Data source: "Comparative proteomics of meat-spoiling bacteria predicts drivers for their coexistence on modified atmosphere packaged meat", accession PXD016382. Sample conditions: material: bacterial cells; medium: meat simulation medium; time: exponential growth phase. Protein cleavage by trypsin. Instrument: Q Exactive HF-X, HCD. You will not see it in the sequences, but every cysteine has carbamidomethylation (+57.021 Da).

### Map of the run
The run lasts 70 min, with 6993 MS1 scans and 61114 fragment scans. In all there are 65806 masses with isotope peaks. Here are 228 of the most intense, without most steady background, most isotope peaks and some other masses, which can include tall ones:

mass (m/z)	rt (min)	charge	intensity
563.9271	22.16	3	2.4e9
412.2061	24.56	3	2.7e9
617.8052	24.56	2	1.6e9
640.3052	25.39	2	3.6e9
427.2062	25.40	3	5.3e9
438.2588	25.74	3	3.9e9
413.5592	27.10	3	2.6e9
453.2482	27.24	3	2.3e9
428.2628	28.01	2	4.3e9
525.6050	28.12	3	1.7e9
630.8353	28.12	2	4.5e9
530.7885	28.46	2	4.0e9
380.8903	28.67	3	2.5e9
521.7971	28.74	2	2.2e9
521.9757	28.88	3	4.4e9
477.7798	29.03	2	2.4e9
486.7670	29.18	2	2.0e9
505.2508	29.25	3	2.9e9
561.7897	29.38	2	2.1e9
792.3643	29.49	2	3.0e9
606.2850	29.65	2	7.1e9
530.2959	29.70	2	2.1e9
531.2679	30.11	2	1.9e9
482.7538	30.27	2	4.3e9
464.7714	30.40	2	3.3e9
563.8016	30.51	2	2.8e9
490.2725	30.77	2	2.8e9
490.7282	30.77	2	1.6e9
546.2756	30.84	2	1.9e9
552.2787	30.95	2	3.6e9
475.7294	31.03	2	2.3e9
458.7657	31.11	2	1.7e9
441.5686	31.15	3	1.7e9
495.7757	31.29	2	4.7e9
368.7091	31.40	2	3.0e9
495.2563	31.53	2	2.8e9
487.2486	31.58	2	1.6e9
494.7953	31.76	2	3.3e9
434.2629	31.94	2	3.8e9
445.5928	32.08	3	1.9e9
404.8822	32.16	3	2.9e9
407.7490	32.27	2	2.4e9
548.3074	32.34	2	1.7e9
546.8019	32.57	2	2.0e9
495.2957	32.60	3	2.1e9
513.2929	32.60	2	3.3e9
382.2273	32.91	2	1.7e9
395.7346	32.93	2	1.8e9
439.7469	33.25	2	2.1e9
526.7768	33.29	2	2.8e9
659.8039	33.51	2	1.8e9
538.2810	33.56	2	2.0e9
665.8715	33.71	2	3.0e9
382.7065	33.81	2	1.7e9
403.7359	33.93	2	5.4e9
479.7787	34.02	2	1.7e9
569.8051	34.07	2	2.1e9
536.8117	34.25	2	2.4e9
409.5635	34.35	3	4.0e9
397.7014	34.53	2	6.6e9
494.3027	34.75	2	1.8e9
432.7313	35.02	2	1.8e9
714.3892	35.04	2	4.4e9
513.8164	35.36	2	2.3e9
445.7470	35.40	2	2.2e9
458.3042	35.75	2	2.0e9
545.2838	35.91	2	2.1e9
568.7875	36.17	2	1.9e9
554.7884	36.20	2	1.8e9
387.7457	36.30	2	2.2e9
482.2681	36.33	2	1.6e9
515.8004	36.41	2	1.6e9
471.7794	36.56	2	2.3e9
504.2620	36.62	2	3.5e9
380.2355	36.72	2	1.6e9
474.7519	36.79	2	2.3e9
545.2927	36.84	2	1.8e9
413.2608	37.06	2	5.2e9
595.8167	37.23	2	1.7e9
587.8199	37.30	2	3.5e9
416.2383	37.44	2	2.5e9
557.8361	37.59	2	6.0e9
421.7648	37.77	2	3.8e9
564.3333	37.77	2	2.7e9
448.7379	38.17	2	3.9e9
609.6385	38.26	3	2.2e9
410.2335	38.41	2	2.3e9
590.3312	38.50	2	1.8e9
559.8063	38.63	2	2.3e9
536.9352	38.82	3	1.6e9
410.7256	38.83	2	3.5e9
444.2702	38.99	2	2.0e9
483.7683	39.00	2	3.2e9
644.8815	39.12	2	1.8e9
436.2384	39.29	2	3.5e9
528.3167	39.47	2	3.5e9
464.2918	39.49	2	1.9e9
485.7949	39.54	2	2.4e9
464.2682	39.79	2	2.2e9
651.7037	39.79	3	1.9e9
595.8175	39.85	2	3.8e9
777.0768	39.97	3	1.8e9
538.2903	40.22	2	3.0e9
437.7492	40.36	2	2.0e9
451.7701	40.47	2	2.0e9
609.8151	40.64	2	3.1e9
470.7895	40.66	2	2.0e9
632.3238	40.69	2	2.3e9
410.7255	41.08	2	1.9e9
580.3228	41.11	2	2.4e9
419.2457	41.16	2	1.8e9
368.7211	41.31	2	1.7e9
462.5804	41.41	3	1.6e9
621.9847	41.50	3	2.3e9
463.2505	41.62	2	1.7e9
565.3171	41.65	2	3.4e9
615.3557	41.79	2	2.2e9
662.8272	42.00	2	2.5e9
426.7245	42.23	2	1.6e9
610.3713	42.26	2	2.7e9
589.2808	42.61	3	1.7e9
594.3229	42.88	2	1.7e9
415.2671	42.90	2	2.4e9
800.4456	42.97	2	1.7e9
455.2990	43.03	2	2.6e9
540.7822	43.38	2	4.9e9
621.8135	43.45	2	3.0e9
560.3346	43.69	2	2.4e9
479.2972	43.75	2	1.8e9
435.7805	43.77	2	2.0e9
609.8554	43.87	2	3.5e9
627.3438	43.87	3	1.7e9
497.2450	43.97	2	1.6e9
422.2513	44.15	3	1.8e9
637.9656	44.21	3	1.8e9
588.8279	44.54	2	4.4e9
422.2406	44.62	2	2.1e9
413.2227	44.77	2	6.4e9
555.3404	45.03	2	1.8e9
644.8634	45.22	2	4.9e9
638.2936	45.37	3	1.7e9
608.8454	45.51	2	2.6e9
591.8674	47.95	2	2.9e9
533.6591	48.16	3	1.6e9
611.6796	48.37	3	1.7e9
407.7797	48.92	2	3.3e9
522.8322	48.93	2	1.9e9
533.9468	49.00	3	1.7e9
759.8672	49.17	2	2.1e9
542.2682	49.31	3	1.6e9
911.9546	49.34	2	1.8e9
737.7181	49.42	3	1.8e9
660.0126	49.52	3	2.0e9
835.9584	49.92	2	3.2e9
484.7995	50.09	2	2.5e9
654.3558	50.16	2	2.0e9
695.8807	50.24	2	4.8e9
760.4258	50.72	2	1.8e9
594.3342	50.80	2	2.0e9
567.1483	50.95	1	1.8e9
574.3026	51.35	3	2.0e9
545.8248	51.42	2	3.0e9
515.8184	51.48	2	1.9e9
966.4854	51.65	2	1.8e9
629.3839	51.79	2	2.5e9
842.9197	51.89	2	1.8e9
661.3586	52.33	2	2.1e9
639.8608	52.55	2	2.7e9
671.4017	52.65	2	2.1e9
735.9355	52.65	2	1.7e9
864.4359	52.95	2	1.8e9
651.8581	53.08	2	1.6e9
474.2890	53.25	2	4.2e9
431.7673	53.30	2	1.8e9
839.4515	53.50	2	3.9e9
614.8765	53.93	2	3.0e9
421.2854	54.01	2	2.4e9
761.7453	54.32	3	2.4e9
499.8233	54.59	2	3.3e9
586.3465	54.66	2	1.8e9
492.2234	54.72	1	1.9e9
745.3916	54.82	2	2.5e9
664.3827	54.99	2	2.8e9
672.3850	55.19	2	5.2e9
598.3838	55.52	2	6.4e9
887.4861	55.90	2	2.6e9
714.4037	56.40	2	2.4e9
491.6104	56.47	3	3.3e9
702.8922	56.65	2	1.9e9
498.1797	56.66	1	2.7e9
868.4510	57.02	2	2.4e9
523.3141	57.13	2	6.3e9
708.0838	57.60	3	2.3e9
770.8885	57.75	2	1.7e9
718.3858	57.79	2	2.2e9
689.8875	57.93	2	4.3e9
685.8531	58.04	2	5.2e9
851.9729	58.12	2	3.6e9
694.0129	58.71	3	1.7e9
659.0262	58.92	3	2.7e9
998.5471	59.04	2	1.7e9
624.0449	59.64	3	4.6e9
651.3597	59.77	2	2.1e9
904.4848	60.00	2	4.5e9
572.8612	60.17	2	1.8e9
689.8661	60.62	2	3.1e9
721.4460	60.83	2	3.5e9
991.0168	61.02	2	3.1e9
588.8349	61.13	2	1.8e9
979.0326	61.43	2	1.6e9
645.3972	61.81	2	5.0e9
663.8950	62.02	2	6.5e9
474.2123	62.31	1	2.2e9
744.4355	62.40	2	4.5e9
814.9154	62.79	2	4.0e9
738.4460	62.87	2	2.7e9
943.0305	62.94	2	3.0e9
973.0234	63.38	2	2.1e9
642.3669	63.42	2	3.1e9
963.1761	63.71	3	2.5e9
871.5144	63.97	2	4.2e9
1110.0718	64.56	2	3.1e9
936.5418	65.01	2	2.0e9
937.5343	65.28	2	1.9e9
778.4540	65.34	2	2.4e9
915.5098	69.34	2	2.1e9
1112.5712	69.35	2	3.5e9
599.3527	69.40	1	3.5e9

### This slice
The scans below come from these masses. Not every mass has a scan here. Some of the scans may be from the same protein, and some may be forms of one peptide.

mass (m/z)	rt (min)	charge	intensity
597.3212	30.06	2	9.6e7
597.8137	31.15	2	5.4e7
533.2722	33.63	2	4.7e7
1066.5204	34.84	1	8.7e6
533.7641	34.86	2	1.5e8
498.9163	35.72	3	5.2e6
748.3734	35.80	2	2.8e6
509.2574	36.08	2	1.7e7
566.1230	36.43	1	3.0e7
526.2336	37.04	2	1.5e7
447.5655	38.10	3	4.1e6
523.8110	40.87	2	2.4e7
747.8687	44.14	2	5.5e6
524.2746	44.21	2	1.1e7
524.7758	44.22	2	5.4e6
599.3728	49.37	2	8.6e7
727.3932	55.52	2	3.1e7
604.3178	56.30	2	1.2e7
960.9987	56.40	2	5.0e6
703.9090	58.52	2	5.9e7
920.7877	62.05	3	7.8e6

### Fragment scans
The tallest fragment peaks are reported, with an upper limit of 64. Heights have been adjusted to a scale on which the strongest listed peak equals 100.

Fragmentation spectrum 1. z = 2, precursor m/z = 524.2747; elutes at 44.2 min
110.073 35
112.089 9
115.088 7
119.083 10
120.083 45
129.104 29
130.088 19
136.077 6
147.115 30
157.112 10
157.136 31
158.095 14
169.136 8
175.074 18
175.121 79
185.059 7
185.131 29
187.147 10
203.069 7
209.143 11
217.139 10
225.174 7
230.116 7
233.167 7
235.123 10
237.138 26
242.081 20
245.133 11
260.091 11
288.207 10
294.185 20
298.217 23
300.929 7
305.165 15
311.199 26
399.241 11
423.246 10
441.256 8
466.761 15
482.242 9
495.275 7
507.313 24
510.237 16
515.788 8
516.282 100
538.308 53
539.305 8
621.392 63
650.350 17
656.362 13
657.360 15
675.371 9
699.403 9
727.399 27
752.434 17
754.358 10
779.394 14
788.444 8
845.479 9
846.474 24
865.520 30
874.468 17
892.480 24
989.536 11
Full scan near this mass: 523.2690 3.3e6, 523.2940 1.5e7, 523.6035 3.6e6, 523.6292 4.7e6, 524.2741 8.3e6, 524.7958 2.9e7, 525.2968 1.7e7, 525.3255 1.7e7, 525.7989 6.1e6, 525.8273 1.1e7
Best candidate: DSGLHPFFK
Probability correct: 0.99
Source protein: Noncanonical pyrimidine nucleotidase, YjjG family (CKN69_08605, A0A7Z8G4A4)
Ion assignments:
* 110.07 = immonium H
* 120.08 = immonium F
* 129.10 = y1-H2O
* 130.09 = y1-NH3
* 147.12 = y1
* 175.07 = a2
* 185.06 = b2-H2O
* 203.07 = b2
* 242.08 = b3-H2O
* 260.09 = b3
* 294.19 = y2
* 423.25 = y7²⁺
* 441.26 = y3
* 466.76 = y8²⁺
* 482.24 = a5
* 495.28 = internal-LHPF
* 510.24 = b5
* 538.31 = y4
* 675.37 = y5
* 754.36 = b7
* 845.48 = y7

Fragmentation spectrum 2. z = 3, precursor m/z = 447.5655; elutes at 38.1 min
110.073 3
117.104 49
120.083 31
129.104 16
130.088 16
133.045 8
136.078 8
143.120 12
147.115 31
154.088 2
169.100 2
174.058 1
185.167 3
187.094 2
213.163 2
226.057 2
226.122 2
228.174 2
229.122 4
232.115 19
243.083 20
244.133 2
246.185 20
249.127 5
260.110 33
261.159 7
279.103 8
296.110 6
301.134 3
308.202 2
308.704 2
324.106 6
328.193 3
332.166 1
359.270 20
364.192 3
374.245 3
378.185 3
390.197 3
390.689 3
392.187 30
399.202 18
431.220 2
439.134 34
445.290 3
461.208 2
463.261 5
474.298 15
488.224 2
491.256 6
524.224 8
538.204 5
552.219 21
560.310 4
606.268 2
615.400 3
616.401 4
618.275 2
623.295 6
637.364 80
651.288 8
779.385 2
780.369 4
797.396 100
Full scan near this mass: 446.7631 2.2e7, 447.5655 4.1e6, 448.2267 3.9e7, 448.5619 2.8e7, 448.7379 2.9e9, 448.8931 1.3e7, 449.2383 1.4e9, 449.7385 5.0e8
Best candidate: none found

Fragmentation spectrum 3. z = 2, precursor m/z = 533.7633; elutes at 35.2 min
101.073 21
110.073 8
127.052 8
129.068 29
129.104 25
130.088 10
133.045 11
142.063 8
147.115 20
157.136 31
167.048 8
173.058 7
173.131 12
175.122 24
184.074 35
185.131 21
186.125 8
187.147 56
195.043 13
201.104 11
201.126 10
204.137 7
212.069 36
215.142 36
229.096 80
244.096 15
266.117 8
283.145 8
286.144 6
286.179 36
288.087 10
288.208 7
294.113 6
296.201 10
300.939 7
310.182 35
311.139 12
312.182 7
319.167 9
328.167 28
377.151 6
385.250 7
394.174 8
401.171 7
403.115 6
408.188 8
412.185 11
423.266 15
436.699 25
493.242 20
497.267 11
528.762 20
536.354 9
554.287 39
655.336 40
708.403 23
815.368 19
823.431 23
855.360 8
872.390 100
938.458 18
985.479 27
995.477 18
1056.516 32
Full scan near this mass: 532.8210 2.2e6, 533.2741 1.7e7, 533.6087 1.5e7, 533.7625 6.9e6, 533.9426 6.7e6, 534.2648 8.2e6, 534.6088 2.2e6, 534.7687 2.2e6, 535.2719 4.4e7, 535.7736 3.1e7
Best candidate: AGDN(deam)GDIIYK
Probability correct: 0.99
Source protein: S-ribosylhomocysteine lyase (luxS, A0A4R9CN11)
Ion assignments:
* 101.07 = a2
* 129.07 = b2
* 129.10 = y1-H2O
* 130.09 = y1-NH3
* 147.12 = y1
* 244.10 = b3
* 310.18 = y2
* 423.27 = y3
* 536.35 = y4
* 708.40 = y6
* 823.43 = y7
* 938.46 = y8
* 995.48 = y9

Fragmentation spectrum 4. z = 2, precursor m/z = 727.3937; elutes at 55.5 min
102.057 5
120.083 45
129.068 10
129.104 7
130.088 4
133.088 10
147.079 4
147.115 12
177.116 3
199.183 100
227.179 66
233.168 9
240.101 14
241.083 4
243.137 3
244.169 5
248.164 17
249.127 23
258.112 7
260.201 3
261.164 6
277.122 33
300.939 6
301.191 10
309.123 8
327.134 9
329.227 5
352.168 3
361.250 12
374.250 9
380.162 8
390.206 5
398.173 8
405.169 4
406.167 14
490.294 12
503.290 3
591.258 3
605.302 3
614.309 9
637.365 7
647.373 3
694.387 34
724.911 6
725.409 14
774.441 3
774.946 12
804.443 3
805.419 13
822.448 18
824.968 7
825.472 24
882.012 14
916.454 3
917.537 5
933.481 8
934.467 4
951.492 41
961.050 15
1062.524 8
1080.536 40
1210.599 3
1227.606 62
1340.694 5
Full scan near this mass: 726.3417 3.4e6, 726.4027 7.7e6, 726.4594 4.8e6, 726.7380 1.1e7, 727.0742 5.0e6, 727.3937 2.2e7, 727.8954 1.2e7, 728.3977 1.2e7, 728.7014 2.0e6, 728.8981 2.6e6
Best candidate: LLFEEQGFELTK
Probability correct: 0.99
Source protein: Noncanonical pyrimidine nucleotidase, YjjG family (CKN69_08605, A0A7Z8G4A4)
Ion assignments:
* 102.06 = immonium E
* 120.08 = immonium F
* 129.10 = y1-H2O
* 130.09 = y1-NH3
* 147.12 = y1
* 199.18 = a2
* 227.18 = b2
* 233.17 = internal-LF-CO
* 240.10 = internal-EQ-H2O
* 243.14 = internal-EL
* 248.16 = y2
* 249.13 = internal-FE-CO
* 258.11 = internal-EQ
* 261.16 = internal-LF
* 277.12 = internal-FE
* 361.25 = y3
* 374.25 = b3
* 390.21 = internal-LFE
* 406.17 = internal-FEE
* 490.29 = y4
* 503.29 = b4
* 605.30 = y10-H2O²⁺
* 614.31 = y10²⁺
* 637.37 = y5
* 694.39 = y6
* 804.44 = y7-H2O
* 805.42 = y7-NH3
* 822.45 = y7
* 933.48 = y8-H2O
* 934.47 = y8-NH3
* 951.49 = y8
* 1062.52 = y9-H2O
* 1080.54 = y9
* 1227.61 = y10
* 1340.69 = y11

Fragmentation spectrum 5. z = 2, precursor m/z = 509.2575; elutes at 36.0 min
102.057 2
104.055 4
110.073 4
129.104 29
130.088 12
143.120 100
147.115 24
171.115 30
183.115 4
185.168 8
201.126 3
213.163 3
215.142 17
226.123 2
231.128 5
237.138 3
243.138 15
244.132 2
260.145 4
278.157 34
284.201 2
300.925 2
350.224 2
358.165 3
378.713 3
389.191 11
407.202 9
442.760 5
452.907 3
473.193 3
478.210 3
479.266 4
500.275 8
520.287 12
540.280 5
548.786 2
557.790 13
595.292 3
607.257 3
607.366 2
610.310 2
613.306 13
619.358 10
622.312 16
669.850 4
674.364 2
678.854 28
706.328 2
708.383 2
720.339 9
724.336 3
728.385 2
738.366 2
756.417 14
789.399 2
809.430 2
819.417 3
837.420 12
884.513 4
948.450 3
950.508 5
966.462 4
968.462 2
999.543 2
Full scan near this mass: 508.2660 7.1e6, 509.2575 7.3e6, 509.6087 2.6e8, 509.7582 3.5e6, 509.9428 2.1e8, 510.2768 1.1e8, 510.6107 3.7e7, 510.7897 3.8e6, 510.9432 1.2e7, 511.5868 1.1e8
Best candidate: EVDGPLMEK
Probability correct: 0.90
Source protein: Noncanonical pyrimidine nucleotidase, YjjG family (CKN69_08605, A0A7Z8G4A4)
Ion assignments:
* 102.06 = a1
* 104.06 = immonium M
* 130.09 = y1-NH3
* 147.12 = y1
* 201.13 = a2
* 389.19 = y3-H2O
* 407.20 = y3
* 520.29 = y4
* 674.36 = y6
* 724.34 = b7-H2O

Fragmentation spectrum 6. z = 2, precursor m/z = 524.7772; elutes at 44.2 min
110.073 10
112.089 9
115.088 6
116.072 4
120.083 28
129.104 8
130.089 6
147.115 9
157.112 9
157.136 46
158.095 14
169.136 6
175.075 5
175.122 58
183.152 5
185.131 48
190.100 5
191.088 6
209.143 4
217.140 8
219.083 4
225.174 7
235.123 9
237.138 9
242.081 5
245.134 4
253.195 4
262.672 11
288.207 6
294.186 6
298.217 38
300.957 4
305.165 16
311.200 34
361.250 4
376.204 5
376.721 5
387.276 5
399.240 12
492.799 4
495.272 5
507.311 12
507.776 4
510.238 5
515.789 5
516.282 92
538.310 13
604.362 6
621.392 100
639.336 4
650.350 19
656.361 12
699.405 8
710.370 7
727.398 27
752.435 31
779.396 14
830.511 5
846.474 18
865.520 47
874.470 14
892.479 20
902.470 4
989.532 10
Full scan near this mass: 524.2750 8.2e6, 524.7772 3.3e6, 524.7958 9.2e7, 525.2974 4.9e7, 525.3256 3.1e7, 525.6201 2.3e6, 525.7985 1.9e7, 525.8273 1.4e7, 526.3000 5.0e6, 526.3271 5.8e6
Best candidate: no confident match

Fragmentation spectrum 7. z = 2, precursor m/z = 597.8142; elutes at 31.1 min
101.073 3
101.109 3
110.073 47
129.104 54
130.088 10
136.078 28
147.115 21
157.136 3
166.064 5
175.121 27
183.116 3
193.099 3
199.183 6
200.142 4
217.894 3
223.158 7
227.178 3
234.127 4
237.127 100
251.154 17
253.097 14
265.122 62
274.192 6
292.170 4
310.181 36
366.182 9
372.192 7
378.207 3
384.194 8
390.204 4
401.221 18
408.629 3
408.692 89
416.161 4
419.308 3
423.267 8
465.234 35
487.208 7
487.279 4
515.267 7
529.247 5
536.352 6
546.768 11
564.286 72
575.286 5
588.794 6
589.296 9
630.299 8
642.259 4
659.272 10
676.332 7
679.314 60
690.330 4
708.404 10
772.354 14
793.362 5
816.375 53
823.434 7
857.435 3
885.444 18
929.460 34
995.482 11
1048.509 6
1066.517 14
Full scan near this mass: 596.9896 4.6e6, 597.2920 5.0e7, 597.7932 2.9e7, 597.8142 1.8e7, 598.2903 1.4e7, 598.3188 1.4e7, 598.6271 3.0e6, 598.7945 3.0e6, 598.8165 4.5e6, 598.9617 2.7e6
Against scan 3, the neutral mass is about 128.10 Da heavier. Shared peaks include that scan's y1, y2, y3, y4, y6, y7 and y9. Moved by the same mass: that scan's b3 to 372.19 (b4 here).
Best candidate: KAGDN(deam)GDIIYK
Probability correct: 0.99
Source protein: S-ribosylhomocysteine lyase (luxS, A0A4R9CN11)
Ion assignments:
* 101.11 = a1
* 129.10 = y1-H2O
* 130.09 = y1-NH3
* 136.08 = immonium Y
* 147.12 = y1
* 183.12 = b2-NH3
* 200.14 = b2
* 292.17 = y2-H2O
* 310.18 = y2
* 372.19 = b4
* 423.27 = y3
* 536.35 = y4
* 589.30 = precursor-NH3²⁺
* 659.27 = b7
* 708.40 = y6
* 772.35 = b8
* 823.43 = y7
* 885.44 = b9
* 995.48 = y9
* 1048.51 = b10
* 1066.52 = y10

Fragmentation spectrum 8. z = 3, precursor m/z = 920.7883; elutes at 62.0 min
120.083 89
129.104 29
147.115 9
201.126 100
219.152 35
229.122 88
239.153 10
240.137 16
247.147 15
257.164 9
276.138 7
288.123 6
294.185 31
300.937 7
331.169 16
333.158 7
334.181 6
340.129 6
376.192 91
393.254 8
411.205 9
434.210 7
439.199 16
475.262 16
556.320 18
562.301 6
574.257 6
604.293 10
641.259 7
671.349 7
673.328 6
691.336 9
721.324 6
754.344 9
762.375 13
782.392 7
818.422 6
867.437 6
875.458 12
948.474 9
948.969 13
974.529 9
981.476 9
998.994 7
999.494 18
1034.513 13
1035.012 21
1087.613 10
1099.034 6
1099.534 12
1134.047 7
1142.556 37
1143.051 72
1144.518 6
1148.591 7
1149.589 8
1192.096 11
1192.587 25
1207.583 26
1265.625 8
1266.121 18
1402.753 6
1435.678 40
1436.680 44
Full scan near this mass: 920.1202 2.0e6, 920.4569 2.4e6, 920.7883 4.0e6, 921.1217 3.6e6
Best candidate: DIFVSEATGFQKPMPEYFDYVFK selected as M+2
Probability correct: 0.90
Runners-up: DIFVSEATGFQ(deam)KPMPEYFDYVFK selected as M+1 (0.05)
A deamidated peptide is hard to tell from a heavier isotope of the unmodified one.
Source protein: Noncanonical pyrimidine nucleotidase, YjjG family (CKN69_08605, A0A7Z8G4A4)
Ion assignments for the first candidate:
* 120.08 = immonium F
* 129.10 = y1-H2O
* 147.12 = y1
* 201.13 = a2
* 219.15 = internal-FV-CO
* 229.12 = b2
* 247.15 = internal-FV
* 257.16 = internal-QK
* 276.14 = internal-FQ
* 288.12 = internal-SEA
* 294.19 = y2
* 333.16 = internal-GFQ
* 334.18 = internal-FVS
* 376.19 = b3
* 393.25 = y3
* 434.21 = internal-TGFQ
* 475.26 = b4
* 556.32 = y4
* 604.29 = y9²⁺
* 671.35 = y5
* 673.33 = b6-H2O
* 691.34 = b6
* 762.38 = b7
* 782.39 = y12²⁺
* 818.42 = y6
* 948.47 = y15²⁺
* 948.97 = y15²⁺+i
* 981.48 = y7
* 998.99 = y16²⁺
* 999.49 = y16²⁺+i
* 1034.51 = y17²⁺
* 1035.01 = y17²⁺+i
* 1099.03 = y18²⁺
* 1099.53 = y18²⁺+i
* 1134.05 = y19-NH3²⁺
* 1142.56 = y19²⁺
* 1143.05 = y19²⁺+i
* 1192.10 = y20²⁺
* 1207.58 = y9
* 1265.63 = y21²⁺
* 1266.12 = y21²⁺+i
* 1435.68 = y11
* 1436.68 = y11+i

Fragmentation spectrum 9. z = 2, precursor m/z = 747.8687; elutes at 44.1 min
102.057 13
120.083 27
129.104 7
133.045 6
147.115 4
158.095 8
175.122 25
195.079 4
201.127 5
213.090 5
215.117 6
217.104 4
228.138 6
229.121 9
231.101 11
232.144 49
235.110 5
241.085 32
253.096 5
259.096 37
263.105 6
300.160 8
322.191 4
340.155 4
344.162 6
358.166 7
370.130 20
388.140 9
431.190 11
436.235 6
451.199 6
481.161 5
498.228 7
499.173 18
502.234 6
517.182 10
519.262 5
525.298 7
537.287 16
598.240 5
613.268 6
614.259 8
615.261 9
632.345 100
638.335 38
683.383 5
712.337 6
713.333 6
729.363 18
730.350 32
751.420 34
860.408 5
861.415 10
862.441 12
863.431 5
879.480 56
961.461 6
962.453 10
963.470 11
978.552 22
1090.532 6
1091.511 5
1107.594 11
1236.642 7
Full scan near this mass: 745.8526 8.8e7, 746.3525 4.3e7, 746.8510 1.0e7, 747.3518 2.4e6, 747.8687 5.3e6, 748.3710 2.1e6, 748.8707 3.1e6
Best candidate: EEEEVQLTTNFR
Probability correct: 0.99
Source protein: Acyl carrier protein (acpP, A0A2R7ZZG0)
Ion assignments:
* 102.06 = a1
* 120.08 = immonium F
* 158.10 = y1-NH3
* 175.12 = y1
* 201.13 = internal-EV-CO
* 228.14 = internal-VQ
* 229.12 = internal-EV
* 231.10 = a2
* 241.09 = b2-H2O
* 259.10 = b2
* 322.19 = y2
* 340.16 = internal-EEV-H2O
* 358.17 = internal-EEV
* 370.13 = b3-H2O
* 388.14 = b3
* 436.24 = y3
* 499.17 = b4-H2O
* 517.18 = b4
* 537.29 = y4
* 598.24 = b5-H2O
* 638.34 = y5
* 751.42 = y6
* 879.48 = y7
* 978.55 = y8
* 1107.59 = y9
* 1236.64 = y10

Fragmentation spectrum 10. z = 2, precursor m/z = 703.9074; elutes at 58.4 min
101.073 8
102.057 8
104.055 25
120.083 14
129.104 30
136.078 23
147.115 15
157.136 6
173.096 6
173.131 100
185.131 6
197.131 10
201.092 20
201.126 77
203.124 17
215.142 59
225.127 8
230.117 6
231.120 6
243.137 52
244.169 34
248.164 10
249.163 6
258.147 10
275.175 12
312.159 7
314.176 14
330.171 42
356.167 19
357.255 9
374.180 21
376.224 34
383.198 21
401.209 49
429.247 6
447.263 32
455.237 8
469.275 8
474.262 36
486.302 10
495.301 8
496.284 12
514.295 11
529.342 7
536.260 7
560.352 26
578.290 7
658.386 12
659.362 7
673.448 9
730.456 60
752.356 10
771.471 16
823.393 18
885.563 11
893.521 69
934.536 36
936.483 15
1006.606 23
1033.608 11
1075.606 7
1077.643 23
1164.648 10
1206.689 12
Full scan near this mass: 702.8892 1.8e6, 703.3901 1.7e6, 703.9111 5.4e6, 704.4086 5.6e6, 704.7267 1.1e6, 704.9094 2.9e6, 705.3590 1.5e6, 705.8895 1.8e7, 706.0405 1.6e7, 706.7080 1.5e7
Best candidate: SLEALYGILATQK
Probability correct: 0.99
Source protein: Noncanonical pyrimidine nucleotidase, YjjG family (CKN69_08605, A0A7Z8G4A4)
Ion assignments:
* 101.07 = immonium Q
* 102.06 = immonium E
* 129.10 = y1-H2O
* 136.08 = immonium Y
* 147.12 = y1
* 157.14 = internal-AL-CO
* 173.10 = internal-AT
* 173.13 = a2
* 185.13 = internal-AL
* 201.09 = internal-EA
* 201.13 = b2
* 215.14 = internal-LE-CO
* 225.13 = internal-LE-H2O
* 230.12 = internal-TQ
* 243.14 = internal-LE
* 258.15 = y2-NH3
* 275.18 = y2
* 312.16 = b3-H2O
* 314.18 = internal-LEA
* 330.17 = b3
* 376.22 = y3
* 383.20 = b4-H2O
* 401.21 = b4
* 429.25 = y4-H2O
* 447.26 = y4
* 486.30 = a5
* 496.28 = b5-H2O
* 514.30 = b5
* 560.35 = y5
* 730.46 = y7
* 893.52 = y8
* 1006.61 = y9
* 1077.64 = y10
* 1206.69 = y11
Probably mixed in: KIPAYGFIGQVLAYDPETK/3 at m/z 704.06, with y2 248.16, y4 474.26, y6 752.36, y7 823.39, y8 936.48, b10 1075.61

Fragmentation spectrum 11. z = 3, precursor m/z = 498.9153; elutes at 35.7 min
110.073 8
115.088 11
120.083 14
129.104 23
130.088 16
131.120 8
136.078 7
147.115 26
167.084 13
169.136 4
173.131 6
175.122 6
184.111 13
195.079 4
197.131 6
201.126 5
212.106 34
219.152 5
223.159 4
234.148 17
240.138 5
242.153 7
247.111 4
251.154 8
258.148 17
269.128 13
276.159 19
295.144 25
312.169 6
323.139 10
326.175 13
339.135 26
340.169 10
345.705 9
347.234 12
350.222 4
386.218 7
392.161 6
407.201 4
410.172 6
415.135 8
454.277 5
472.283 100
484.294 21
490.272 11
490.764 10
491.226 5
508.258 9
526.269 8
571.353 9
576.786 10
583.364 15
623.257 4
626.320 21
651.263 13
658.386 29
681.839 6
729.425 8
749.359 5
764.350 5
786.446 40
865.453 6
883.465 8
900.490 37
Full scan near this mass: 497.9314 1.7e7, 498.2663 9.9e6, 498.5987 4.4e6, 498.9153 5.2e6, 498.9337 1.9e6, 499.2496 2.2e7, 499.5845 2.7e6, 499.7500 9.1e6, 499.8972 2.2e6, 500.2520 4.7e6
Best candidate: EYGKEVDGPLMEK
Probability correct: 0.90
Source protein: Noncanonical pyrimidine nucleotidase, YjjG family (CKN69_08605, A0A7Z8G4A4)
Ion assignments:
* 130.09 = y1-NH3
* 136.08 = immonium Y
* 147.12 = y1
* 258.15 = y2-H2O
* 276.16 = y2
* 407.20 = y3

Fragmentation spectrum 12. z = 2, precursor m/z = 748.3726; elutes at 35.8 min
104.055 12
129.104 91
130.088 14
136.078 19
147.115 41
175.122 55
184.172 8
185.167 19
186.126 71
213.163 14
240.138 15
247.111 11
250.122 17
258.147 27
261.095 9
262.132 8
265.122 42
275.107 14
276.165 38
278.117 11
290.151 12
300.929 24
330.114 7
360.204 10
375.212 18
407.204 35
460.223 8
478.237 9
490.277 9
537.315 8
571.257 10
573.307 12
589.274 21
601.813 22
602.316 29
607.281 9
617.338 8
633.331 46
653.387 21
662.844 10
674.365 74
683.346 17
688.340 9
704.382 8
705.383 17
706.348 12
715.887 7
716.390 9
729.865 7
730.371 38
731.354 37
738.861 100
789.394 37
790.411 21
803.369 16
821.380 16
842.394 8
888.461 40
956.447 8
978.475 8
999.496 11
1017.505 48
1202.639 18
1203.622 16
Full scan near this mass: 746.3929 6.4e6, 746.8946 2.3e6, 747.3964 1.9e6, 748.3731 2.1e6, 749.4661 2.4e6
Best candidate: EYGKEVDGPLMEK selected as M+1
Probability correct: 0.99
Source protein: Noncanonical pyrimidine nucleotidase, YjjG family (CKN69_08605, A0A7Z8G4A4)
Ion assignments:
* 104.06 = immonium M
* 129.10 = y1-H2O
* 130.09 = y1-NH3
* 136.08 = immonium Y
* 147.12 = y1
* 186.13 = internal-GK
* 258.15 = y2-H2O
* 261.10 = internal-ME
* 265.12 = a2
* 275.11 = b2-H2O
* 407.20 = y3
* 460.22 = b4-H2O
* 478.24 = b4
* 573.31 = y10²⁺
* 589.27 = b5-H2O
* 601.81 = y11²⁺
* 602.32 = y11²⁺+i
* 607.28 = b5
* 617.34 = y5
* 674.37 = y6
* 683.35 = y12²⁺
* 688.34 = b6-H2O
* 706.35 = b6
* 738.86 = precursor-H2O²⁺
* 789.39 = y7
* 803.37 = b7-H2O
* 821.38 = b7
* 888.46 = y8
* 999.50 = y9-H2O
* 1017.51 = y9
* 1202.64 = y11

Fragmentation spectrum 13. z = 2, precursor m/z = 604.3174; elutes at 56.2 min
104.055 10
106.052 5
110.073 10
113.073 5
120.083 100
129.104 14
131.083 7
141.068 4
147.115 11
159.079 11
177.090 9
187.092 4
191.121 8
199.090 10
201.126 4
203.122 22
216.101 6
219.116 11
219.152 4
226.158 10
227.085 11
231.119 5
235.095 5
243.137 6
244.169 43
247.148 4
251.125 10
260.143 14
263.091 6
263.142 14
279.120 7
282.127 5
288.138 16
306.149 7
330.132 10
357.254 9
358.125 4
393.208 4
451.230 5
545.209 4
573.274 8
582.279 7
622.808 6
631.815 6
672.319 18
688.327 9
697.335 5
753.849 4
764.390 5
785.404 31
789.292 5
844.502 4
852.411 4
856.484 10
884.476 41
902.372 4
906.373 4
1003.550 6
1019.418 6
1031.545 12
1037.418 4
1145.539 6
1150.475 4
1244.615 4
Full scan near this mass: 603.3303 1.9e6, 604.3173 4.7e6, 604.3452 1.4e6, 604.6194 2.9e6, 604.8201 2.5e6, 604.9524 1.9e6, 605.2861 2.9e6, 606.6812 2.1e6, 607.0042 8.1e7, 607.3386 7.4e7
Best candidate: RAEWEIVFAS
Probability correct: 0.99
Source protein: S-ribosylhomocysteine lyase (luxS, A0A4R9CN11)
Ion assignments:
* 106.05 = y1
* 120.08 = immonium F
* 159.08 = y2-H2O
* 177.09 = y2
* 306.15 = y3-H2O
* 393.21 = b6²⁺
* 672.32 = b5
* 785.40 = b6
* 856.48 = a7
* 884.48 = b7
* 1003.55 = a8
* 1031.55 = b8

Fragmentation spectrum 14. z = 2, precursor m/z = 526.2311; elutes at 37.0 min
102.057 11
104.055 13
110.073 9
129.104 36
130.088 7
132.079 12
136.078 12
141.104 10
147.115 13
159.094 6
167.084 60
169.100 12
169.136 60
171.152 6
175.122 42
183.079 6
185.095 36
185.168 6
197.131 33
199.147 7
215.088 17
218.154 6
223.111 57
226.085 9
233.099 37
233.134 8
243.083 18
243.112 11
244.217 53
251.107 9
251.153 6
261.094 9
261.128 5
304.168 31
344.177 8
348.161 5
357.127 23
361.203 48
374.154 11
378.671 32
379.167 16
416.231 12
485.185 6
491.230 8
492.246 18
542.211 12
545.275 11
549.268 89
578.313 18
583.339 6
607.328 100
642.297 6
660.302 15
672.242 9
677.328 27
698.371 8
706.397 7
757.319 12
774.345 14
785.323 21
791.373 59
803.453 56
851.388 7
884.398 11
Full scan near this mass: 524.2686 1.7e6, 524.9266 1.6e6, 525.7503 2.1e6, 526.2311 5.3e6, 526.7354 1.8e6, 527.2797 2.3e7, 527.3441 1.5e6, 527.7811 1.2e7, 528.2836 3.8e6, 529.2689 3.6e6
Best candidate: EMNQGMWR
Probability correct: 0.90
Source protein: Noncanonical pyrimidine nucleotidase, YjjG family (CKN69_08605, A0A7Z8G4A4)
Ion assignments:
* 102.06 = a1
* 104.06 = immonium M
* 159.09 = immonium W
* 175.12 = y1
* 233.10 = a2
* 243.08 = b2-H2O
* 261.09 = b2
* 344.18 = y2-NH3
* 357.13 = b3-H2O
* 361.20 = y2
* 374.15 = internal-MNQ
* 485.19 = b4-H2O
* 492.25 = y3
* 542.21 = b5-H2O
* 549.27 = y4
* 660.30 = y5-NH3
* 677.33 = y5
* 774.35 = y6-NH3
* 791.37 = y6

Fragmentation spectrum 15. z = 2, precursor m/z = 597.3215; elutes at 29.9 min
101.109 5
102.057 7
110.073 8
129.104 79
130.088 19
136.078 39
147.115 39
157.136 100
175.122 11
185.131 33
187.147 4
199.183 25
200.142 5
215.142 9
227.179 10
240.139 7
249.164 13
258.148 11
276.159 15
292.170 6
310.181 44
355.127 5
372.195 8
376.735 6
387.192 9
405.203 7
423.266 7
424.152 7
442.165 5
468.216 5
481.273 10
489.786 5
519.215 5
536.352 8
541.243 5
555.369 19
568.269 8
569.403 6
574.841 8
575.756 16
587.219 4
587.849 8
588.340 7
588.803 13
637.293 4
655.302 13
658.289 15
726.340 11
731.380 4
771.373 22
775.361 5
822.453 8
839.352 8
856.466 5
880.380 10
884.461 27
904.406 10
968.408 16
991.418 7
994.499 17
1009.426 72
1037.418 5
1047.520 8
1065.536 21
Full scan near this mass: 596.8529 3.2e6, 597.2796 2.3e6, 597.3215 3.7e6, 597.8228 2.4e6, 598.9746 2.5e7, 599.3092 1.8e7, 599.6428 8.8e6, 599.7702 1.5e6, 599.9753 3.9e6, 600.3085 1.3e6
Relative to scan 7, the neutral mass is about 0.99 Da lighter. Shared peaks include that scan's b2, b4, y1, y2, y3 and y4. Shifted by that mass: that scan's b7 to 658.29, b8 to 771.37, b9 to 884.46, b10 to 1047.52, y7 to 822.45.
Best candidate: KAGDNGDIIYK
Probability correct: 0.99
Source protein: S-ribosylhomocysteine lyase (luxS, A0A4R9CN11)
Ion assignments:
* 101.11 = a1
* 129.10 = y1-H2O
* 130.09 = y1-NH3
* 136.08 = immonium Y
* 147.12 = y1
* 200.14 = b2
* 240.14 = b3-NH3
* 292.17 = y2-H2O
* 310.18 = y2
* 372.20 = b4
* 423.27 = y3
* 536.35 = y4
* 588.80 = precursor-NH3²⁺
* 658.29 = b7
* 771.37 = b8
* 822.45 = y7
* 856.47 = a9
* 884.46 = b9
* 994.50 = y9
* 1047.52 = b10
* 1065.54 = y10

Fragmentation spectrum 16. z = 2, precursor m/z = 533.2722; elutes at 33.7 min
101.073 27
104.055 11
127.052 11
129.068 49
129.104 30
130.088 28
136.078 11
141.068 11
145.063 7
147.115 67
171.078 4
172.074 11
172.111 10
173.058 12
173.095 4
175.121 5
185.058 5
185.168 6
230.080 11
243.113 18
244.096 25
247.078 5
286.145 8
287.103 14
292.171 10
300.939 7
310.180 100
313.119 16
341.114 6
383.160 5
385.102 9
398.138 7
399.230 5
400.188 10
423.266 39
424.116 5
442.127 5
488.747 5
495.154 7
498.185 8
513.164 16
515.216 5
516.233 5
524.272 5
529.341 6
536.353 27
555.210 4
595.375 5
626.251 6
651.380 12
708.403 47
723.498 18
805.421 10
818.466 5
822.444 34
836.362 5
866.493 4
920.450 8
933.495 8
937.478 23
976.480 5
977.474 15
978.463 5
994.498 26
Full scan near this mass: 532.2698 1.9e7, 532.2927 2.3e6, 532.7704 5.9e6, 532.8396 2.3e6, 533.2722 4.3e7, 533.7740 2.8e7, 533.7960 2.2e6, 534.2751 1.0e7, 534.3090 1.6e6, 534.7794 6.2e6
Compared with scan 3, this peptide measures about 0.98 Da lighter. Shared peaks include that scan's b2, b3, y1, y2, y3, y4 and y6. Shifted by that mass: that scan's y7 to 822.44, y8 to 937.48, y9 to 994.50.
Best candidate: AGDNGDIIYK
Probability correct: 0.99
Source protein: S-ribosylhomocysteine lyase (luxS, A0A4R9CN11)
Ion assignments:
* 101.07 = a2
* 129.07 = b2
* 129.10 = y1-H2O
* 130.09 = y1-NH3
* 136.08 = immonium Y
* 145.06 = internal-GD-CO
* 147.12 = y1
* 172.07 = internal-NG
* 173.06 = internal-GD
* 230.08 = internal-DN
* 244.10 = b3
* 286.15 = internal-GDI
* 287.10 = internal-GDN
* 292.17 = y2-H2O
* 310.18 = y2
* 341.11 = b4-NH3
* 398.14 = b5-NH3
* 399.23 = internal-GDII
* 400.19 = internal-NGDI
* 423.27 = y3
* 488.75 = y9-H2O²⁺
* 513.16 = b6-NH3
* 536.35 = y4
* 626.25 = b7-NH3
* 651.38 = y5
* 708.40 = y6
* 805.42 = y7-NH3
* 822.44 = y7
* 920.45 = y8-NH3
* 937.48 = y8
* 976.48 = y9-H2O
* 977.47 = y9-NH3
* 994.50 = y9

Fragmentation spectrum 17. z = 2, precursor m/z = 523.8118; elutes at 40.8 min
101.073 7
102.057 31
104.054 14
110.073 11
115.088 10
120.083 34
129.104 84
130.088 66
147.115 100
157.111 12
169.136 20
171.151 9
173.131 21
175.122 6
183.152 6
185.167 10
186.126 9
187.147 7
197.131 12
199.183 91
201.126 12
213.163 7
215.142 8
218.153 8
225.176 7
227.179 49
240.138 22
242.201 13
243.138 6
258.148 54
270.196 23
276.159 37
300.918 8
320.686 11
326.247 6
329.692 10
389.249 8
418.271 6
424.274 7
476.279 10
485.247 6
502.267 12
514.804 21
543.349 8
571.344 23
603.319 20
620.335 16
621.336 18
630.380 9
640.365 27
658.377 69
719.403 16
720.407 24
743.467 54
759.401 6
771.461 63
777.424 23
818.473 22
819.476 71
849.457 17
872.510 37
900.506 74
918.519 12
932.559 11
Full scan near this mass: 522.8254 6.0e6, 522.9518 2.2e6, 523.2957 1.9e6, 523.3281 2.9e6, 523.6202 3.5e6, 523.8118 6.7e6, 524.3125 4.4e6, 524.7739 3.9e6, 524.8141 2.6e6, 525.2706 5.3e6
Best candidate: RIPGFSLEK
Probability correct: 0.99
Source protein: Noncanonical pyrimidine nucleotidase, YjjG family (CKN69_08605, A0A7Z8G4A4)
Ion assignments:
* 102.06 = immonium E
* 120.08 = immonium F
* 129.10 = y1-H2O
* 130.09 = y1-NH3
* 147.12 = y1
* 173.13 = internal-SL-CO
* 201.13 = internal-SL
* 215.14 = internal-LE-CO
* 242.20 = a2
* 243.14 = internal-LE
* 258.15 = y2-H2O
* 270.20 = b2
* 276.16 = y2
* 320.69 = b6-H2O²⁺
* 329.69 = b6²⁺
* 389.25 = y3
* 424.27 = b4
* 476.28 = y4
* 514.80 = precursor-H2O²⁺
* 543.35 = a5
* 571.34 = b5
* 630.38 = a6
* 640.37 = b6-H2O
* 658.38 = b6
* 743.47 = a7
* 771.46 = b7
* 777.42 = y7
* 872.51 = a8
* 900.51 = b8

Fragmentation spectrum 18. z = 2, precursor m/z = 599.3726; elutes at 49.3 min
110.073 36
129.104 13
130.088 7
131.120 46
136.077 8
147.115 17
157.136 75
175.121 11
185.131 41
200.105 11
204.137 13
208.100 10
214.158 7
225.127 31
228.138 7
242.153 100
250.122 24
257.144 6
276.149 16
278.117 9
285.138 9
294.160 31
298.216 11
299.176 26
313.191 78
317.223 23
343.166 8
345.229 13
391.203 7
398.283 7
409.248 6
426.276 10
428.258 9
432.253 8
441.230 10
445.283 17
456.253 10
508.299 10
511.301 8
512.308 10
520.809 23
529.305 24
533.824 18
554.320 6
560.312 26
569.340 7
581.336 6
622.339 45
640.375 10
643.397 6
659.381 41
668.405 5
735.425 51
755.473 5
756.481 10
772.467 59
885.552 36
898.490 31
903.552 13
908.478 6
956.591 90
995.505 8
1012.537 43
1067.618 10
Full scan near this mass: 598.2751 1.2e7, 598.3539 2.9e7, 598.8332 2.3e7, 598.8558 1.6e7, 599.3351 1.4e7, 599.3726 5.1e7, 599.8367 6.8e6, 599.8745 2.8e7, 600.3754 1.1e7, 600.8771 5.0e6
Best candidate: IQAIIVDQLGK
Probability correct: 0.99
Source protein: Acyl carrier protein (acpP, A0A2R7ZZG0)
Ion assignments:
* 129.10 = y1-H2O
* 130.09 = y1-NH3
* 147.12 = y1
* 200.11 = internal-QA
* 204.14 = y2
* 214.16 = a2
* 225.13 = b2-NH3
* 242.15 = b2
* 298.22 = internal-AII
* 313.19 = b3
* 317.22 = y3
* 343.17 = internal-VDQ
* 398.28 = a4
* 409.25 = b4-NH3
* 426.28 = b4
* 428.26 = y4-NH3
* 445.28 = y4
* 456.25 = internal-IVDQ
* 533.82 = y10-H2O²⁺
* 560.31 = y5
* 659.38 = y6
* 772.47 = y7
* 885.55 = y8
* 956.59 = y9
* 1067.62 = y10-NH3
Probably mixed in: ALNYLNYGLR/2 at m/z 598.83, with y1 175.12, b2 185.13, b3 299.18, y3 345.23, y5 622.34, y6 735.43, y7 898.49, y8 1012.54

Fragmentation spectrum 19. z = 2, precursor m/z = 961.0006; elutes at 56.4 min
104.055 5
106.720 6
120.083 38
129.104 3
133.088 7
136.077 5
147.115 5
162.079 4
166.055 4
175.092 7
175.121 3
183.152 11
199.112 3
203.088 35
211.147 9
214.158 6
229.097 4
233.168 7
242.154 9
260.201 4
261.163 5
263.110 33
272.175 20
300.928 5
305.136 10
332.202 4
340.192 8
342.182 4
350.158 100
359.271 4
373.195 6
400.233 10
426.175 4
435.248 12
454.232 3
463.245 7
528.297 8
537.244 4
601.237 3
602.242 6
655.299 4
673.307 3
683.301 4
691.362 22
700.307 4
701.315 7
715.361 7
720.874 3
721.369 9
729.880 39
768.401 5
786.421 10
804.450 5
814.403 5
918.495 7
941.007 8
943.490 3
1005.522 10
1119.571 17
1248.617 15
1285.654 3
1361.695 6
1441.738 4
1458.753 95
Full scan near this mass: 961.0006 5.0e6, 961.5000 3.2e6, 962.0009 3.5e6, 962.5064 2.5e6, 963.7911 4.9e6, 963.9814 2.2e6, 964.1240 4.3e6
Best candidate: MAFLPLENSNIYQQPR
Probability correct: 0.99
Source protein: ABC3 transporter permease C-terminal domain-containing protein (CKN69_08230, A0A7Z8G4F3)
Ion assignments:
* 104.06 = immonium M
* 120.08 = immonium F
* 136.08 = immonium Y
* 175.09 = a2
* 175.12 = y1
* 183.15 = internal-LP-CO
* 203.09 = b2
* 211.15 = internal-LP
* 233.17 = internal-FL-CO
* 261.16 = internal-FL
* 272.18 = y2
* 332.20 = internal-AFL
* 340.19 = internal-PLE
* 350.16 = b3
* 400.23 = y3
* 435.25 = a4
* 463.25 = b4
* 528.30 = y4
* 691.36 = y5
* 720.87 = y12-H2O²⁺
* 721.37 = y12-NH3²⁺
* 729.88 = y12²⁺
* 786.42 = y13²⁺
* 804.45 = y6
* 918.50 = y7
* 1005.52 = y8
* 1119.57 = y9
* 1248.62 = y10
* 1361.70 = y11
* 1441.74 = y12-NH3
* 1458.75 = y12

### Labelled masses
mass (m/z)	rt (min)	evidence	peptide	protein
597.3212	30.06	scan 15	KAGDNGDIIYK	luxS
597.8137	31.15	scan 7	KAGDN(deam)GDIIYK	luxS
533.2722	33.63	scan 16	AGDNGDIIYK	luxS
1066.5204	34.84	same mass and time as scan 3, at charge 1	AGDN(deam)GDIIYK	luxS
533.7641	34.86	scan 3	AGDN(deam)GDIIYK	luxS
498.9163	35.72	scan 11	EYGKEVDGPLMEK	Noncanonical pyrimidine nucleotidase, YjjG family (A0A7Z8G4A4)
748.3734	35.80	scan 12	EYGKEVDGPLMEK selected as M+1	Noncanonical pyrimidine nucleotidase, YjjG family (A0A7Z8G4A4)
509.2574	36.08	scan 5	EVDGPLMEK	Noncanonical pyrimidine nucleotidase, YjjG family (A0A7Z8G4A4)
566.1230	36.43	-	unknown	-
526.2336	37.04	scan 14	EMNQGMWR	Noncanonical pyrimidine nucleotidase, YjjG family (A0A7Z8G4A4)
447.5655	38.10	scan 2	unknown	-
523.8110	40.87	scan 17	RIPGFSLEK	Noncanonical pyrimidine nucleotidase, YjjG family (A0A7Z8G4A4)
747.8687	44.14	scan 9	EEEEVQLTTNFR	acpP
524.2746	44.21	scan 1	DSGLHPFFK	Noncanonical pyrimidine nucleotidase, YjjG family (A0A7Z8G4A4)
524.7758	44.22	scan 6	unknown	-
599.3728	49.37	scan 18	IQAIIVDQLGK	acpP
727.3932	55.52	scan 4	LLFEEQGFELTK	Noncanonical pyrimidine nucleotidase, YjjG family (A0A7Z8G4A4)
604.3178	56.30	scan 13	RAEWEIVFAS	luxS
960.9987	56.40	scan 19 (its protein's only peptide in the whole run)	MAFLPLENSNIYQQPR	ABC3 transporter permease C-terminal domain-containing protein (A0A7Z8G4F3) (rests on one peptide)
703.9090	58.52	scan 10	SLEALYGILATQK	Noncanonical pyrimidine nucleotidase, YjjG family (A0A7Z8G4A4)
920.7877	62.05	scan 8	DIFVSEATGFQKPMPEYFDYVFK selected as M+2	Noncanonical pyrimidine nucleotidase, YjjG family (A0A7Z8G4A4)

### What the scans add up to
- Scans 1, 4, 5, 8, 10, 11, 12, 14 and 17: 8 peptides of Noncanonical pyrimidine nucleotidase, YjjG family (CKN69_08605, A0A7Z8G4A4). These scans cover residues 28-39, 47-54, 77-89, 135-175 and 219-231 of its 234 residues.
- Scans 3, 7, 13, 15 and 16: 3 peptides of S-ribosylhomocysteine lyase (luxS, A0A4R9CN11). These scans cover residues 27-37 and 145-154 of its 154 residues.
- Scans 9 and 18: 2 peptides of Acyl carrier protein (acpP, A0A2R7ZZG0). These scans cover residues 6-28 of its 76 residues.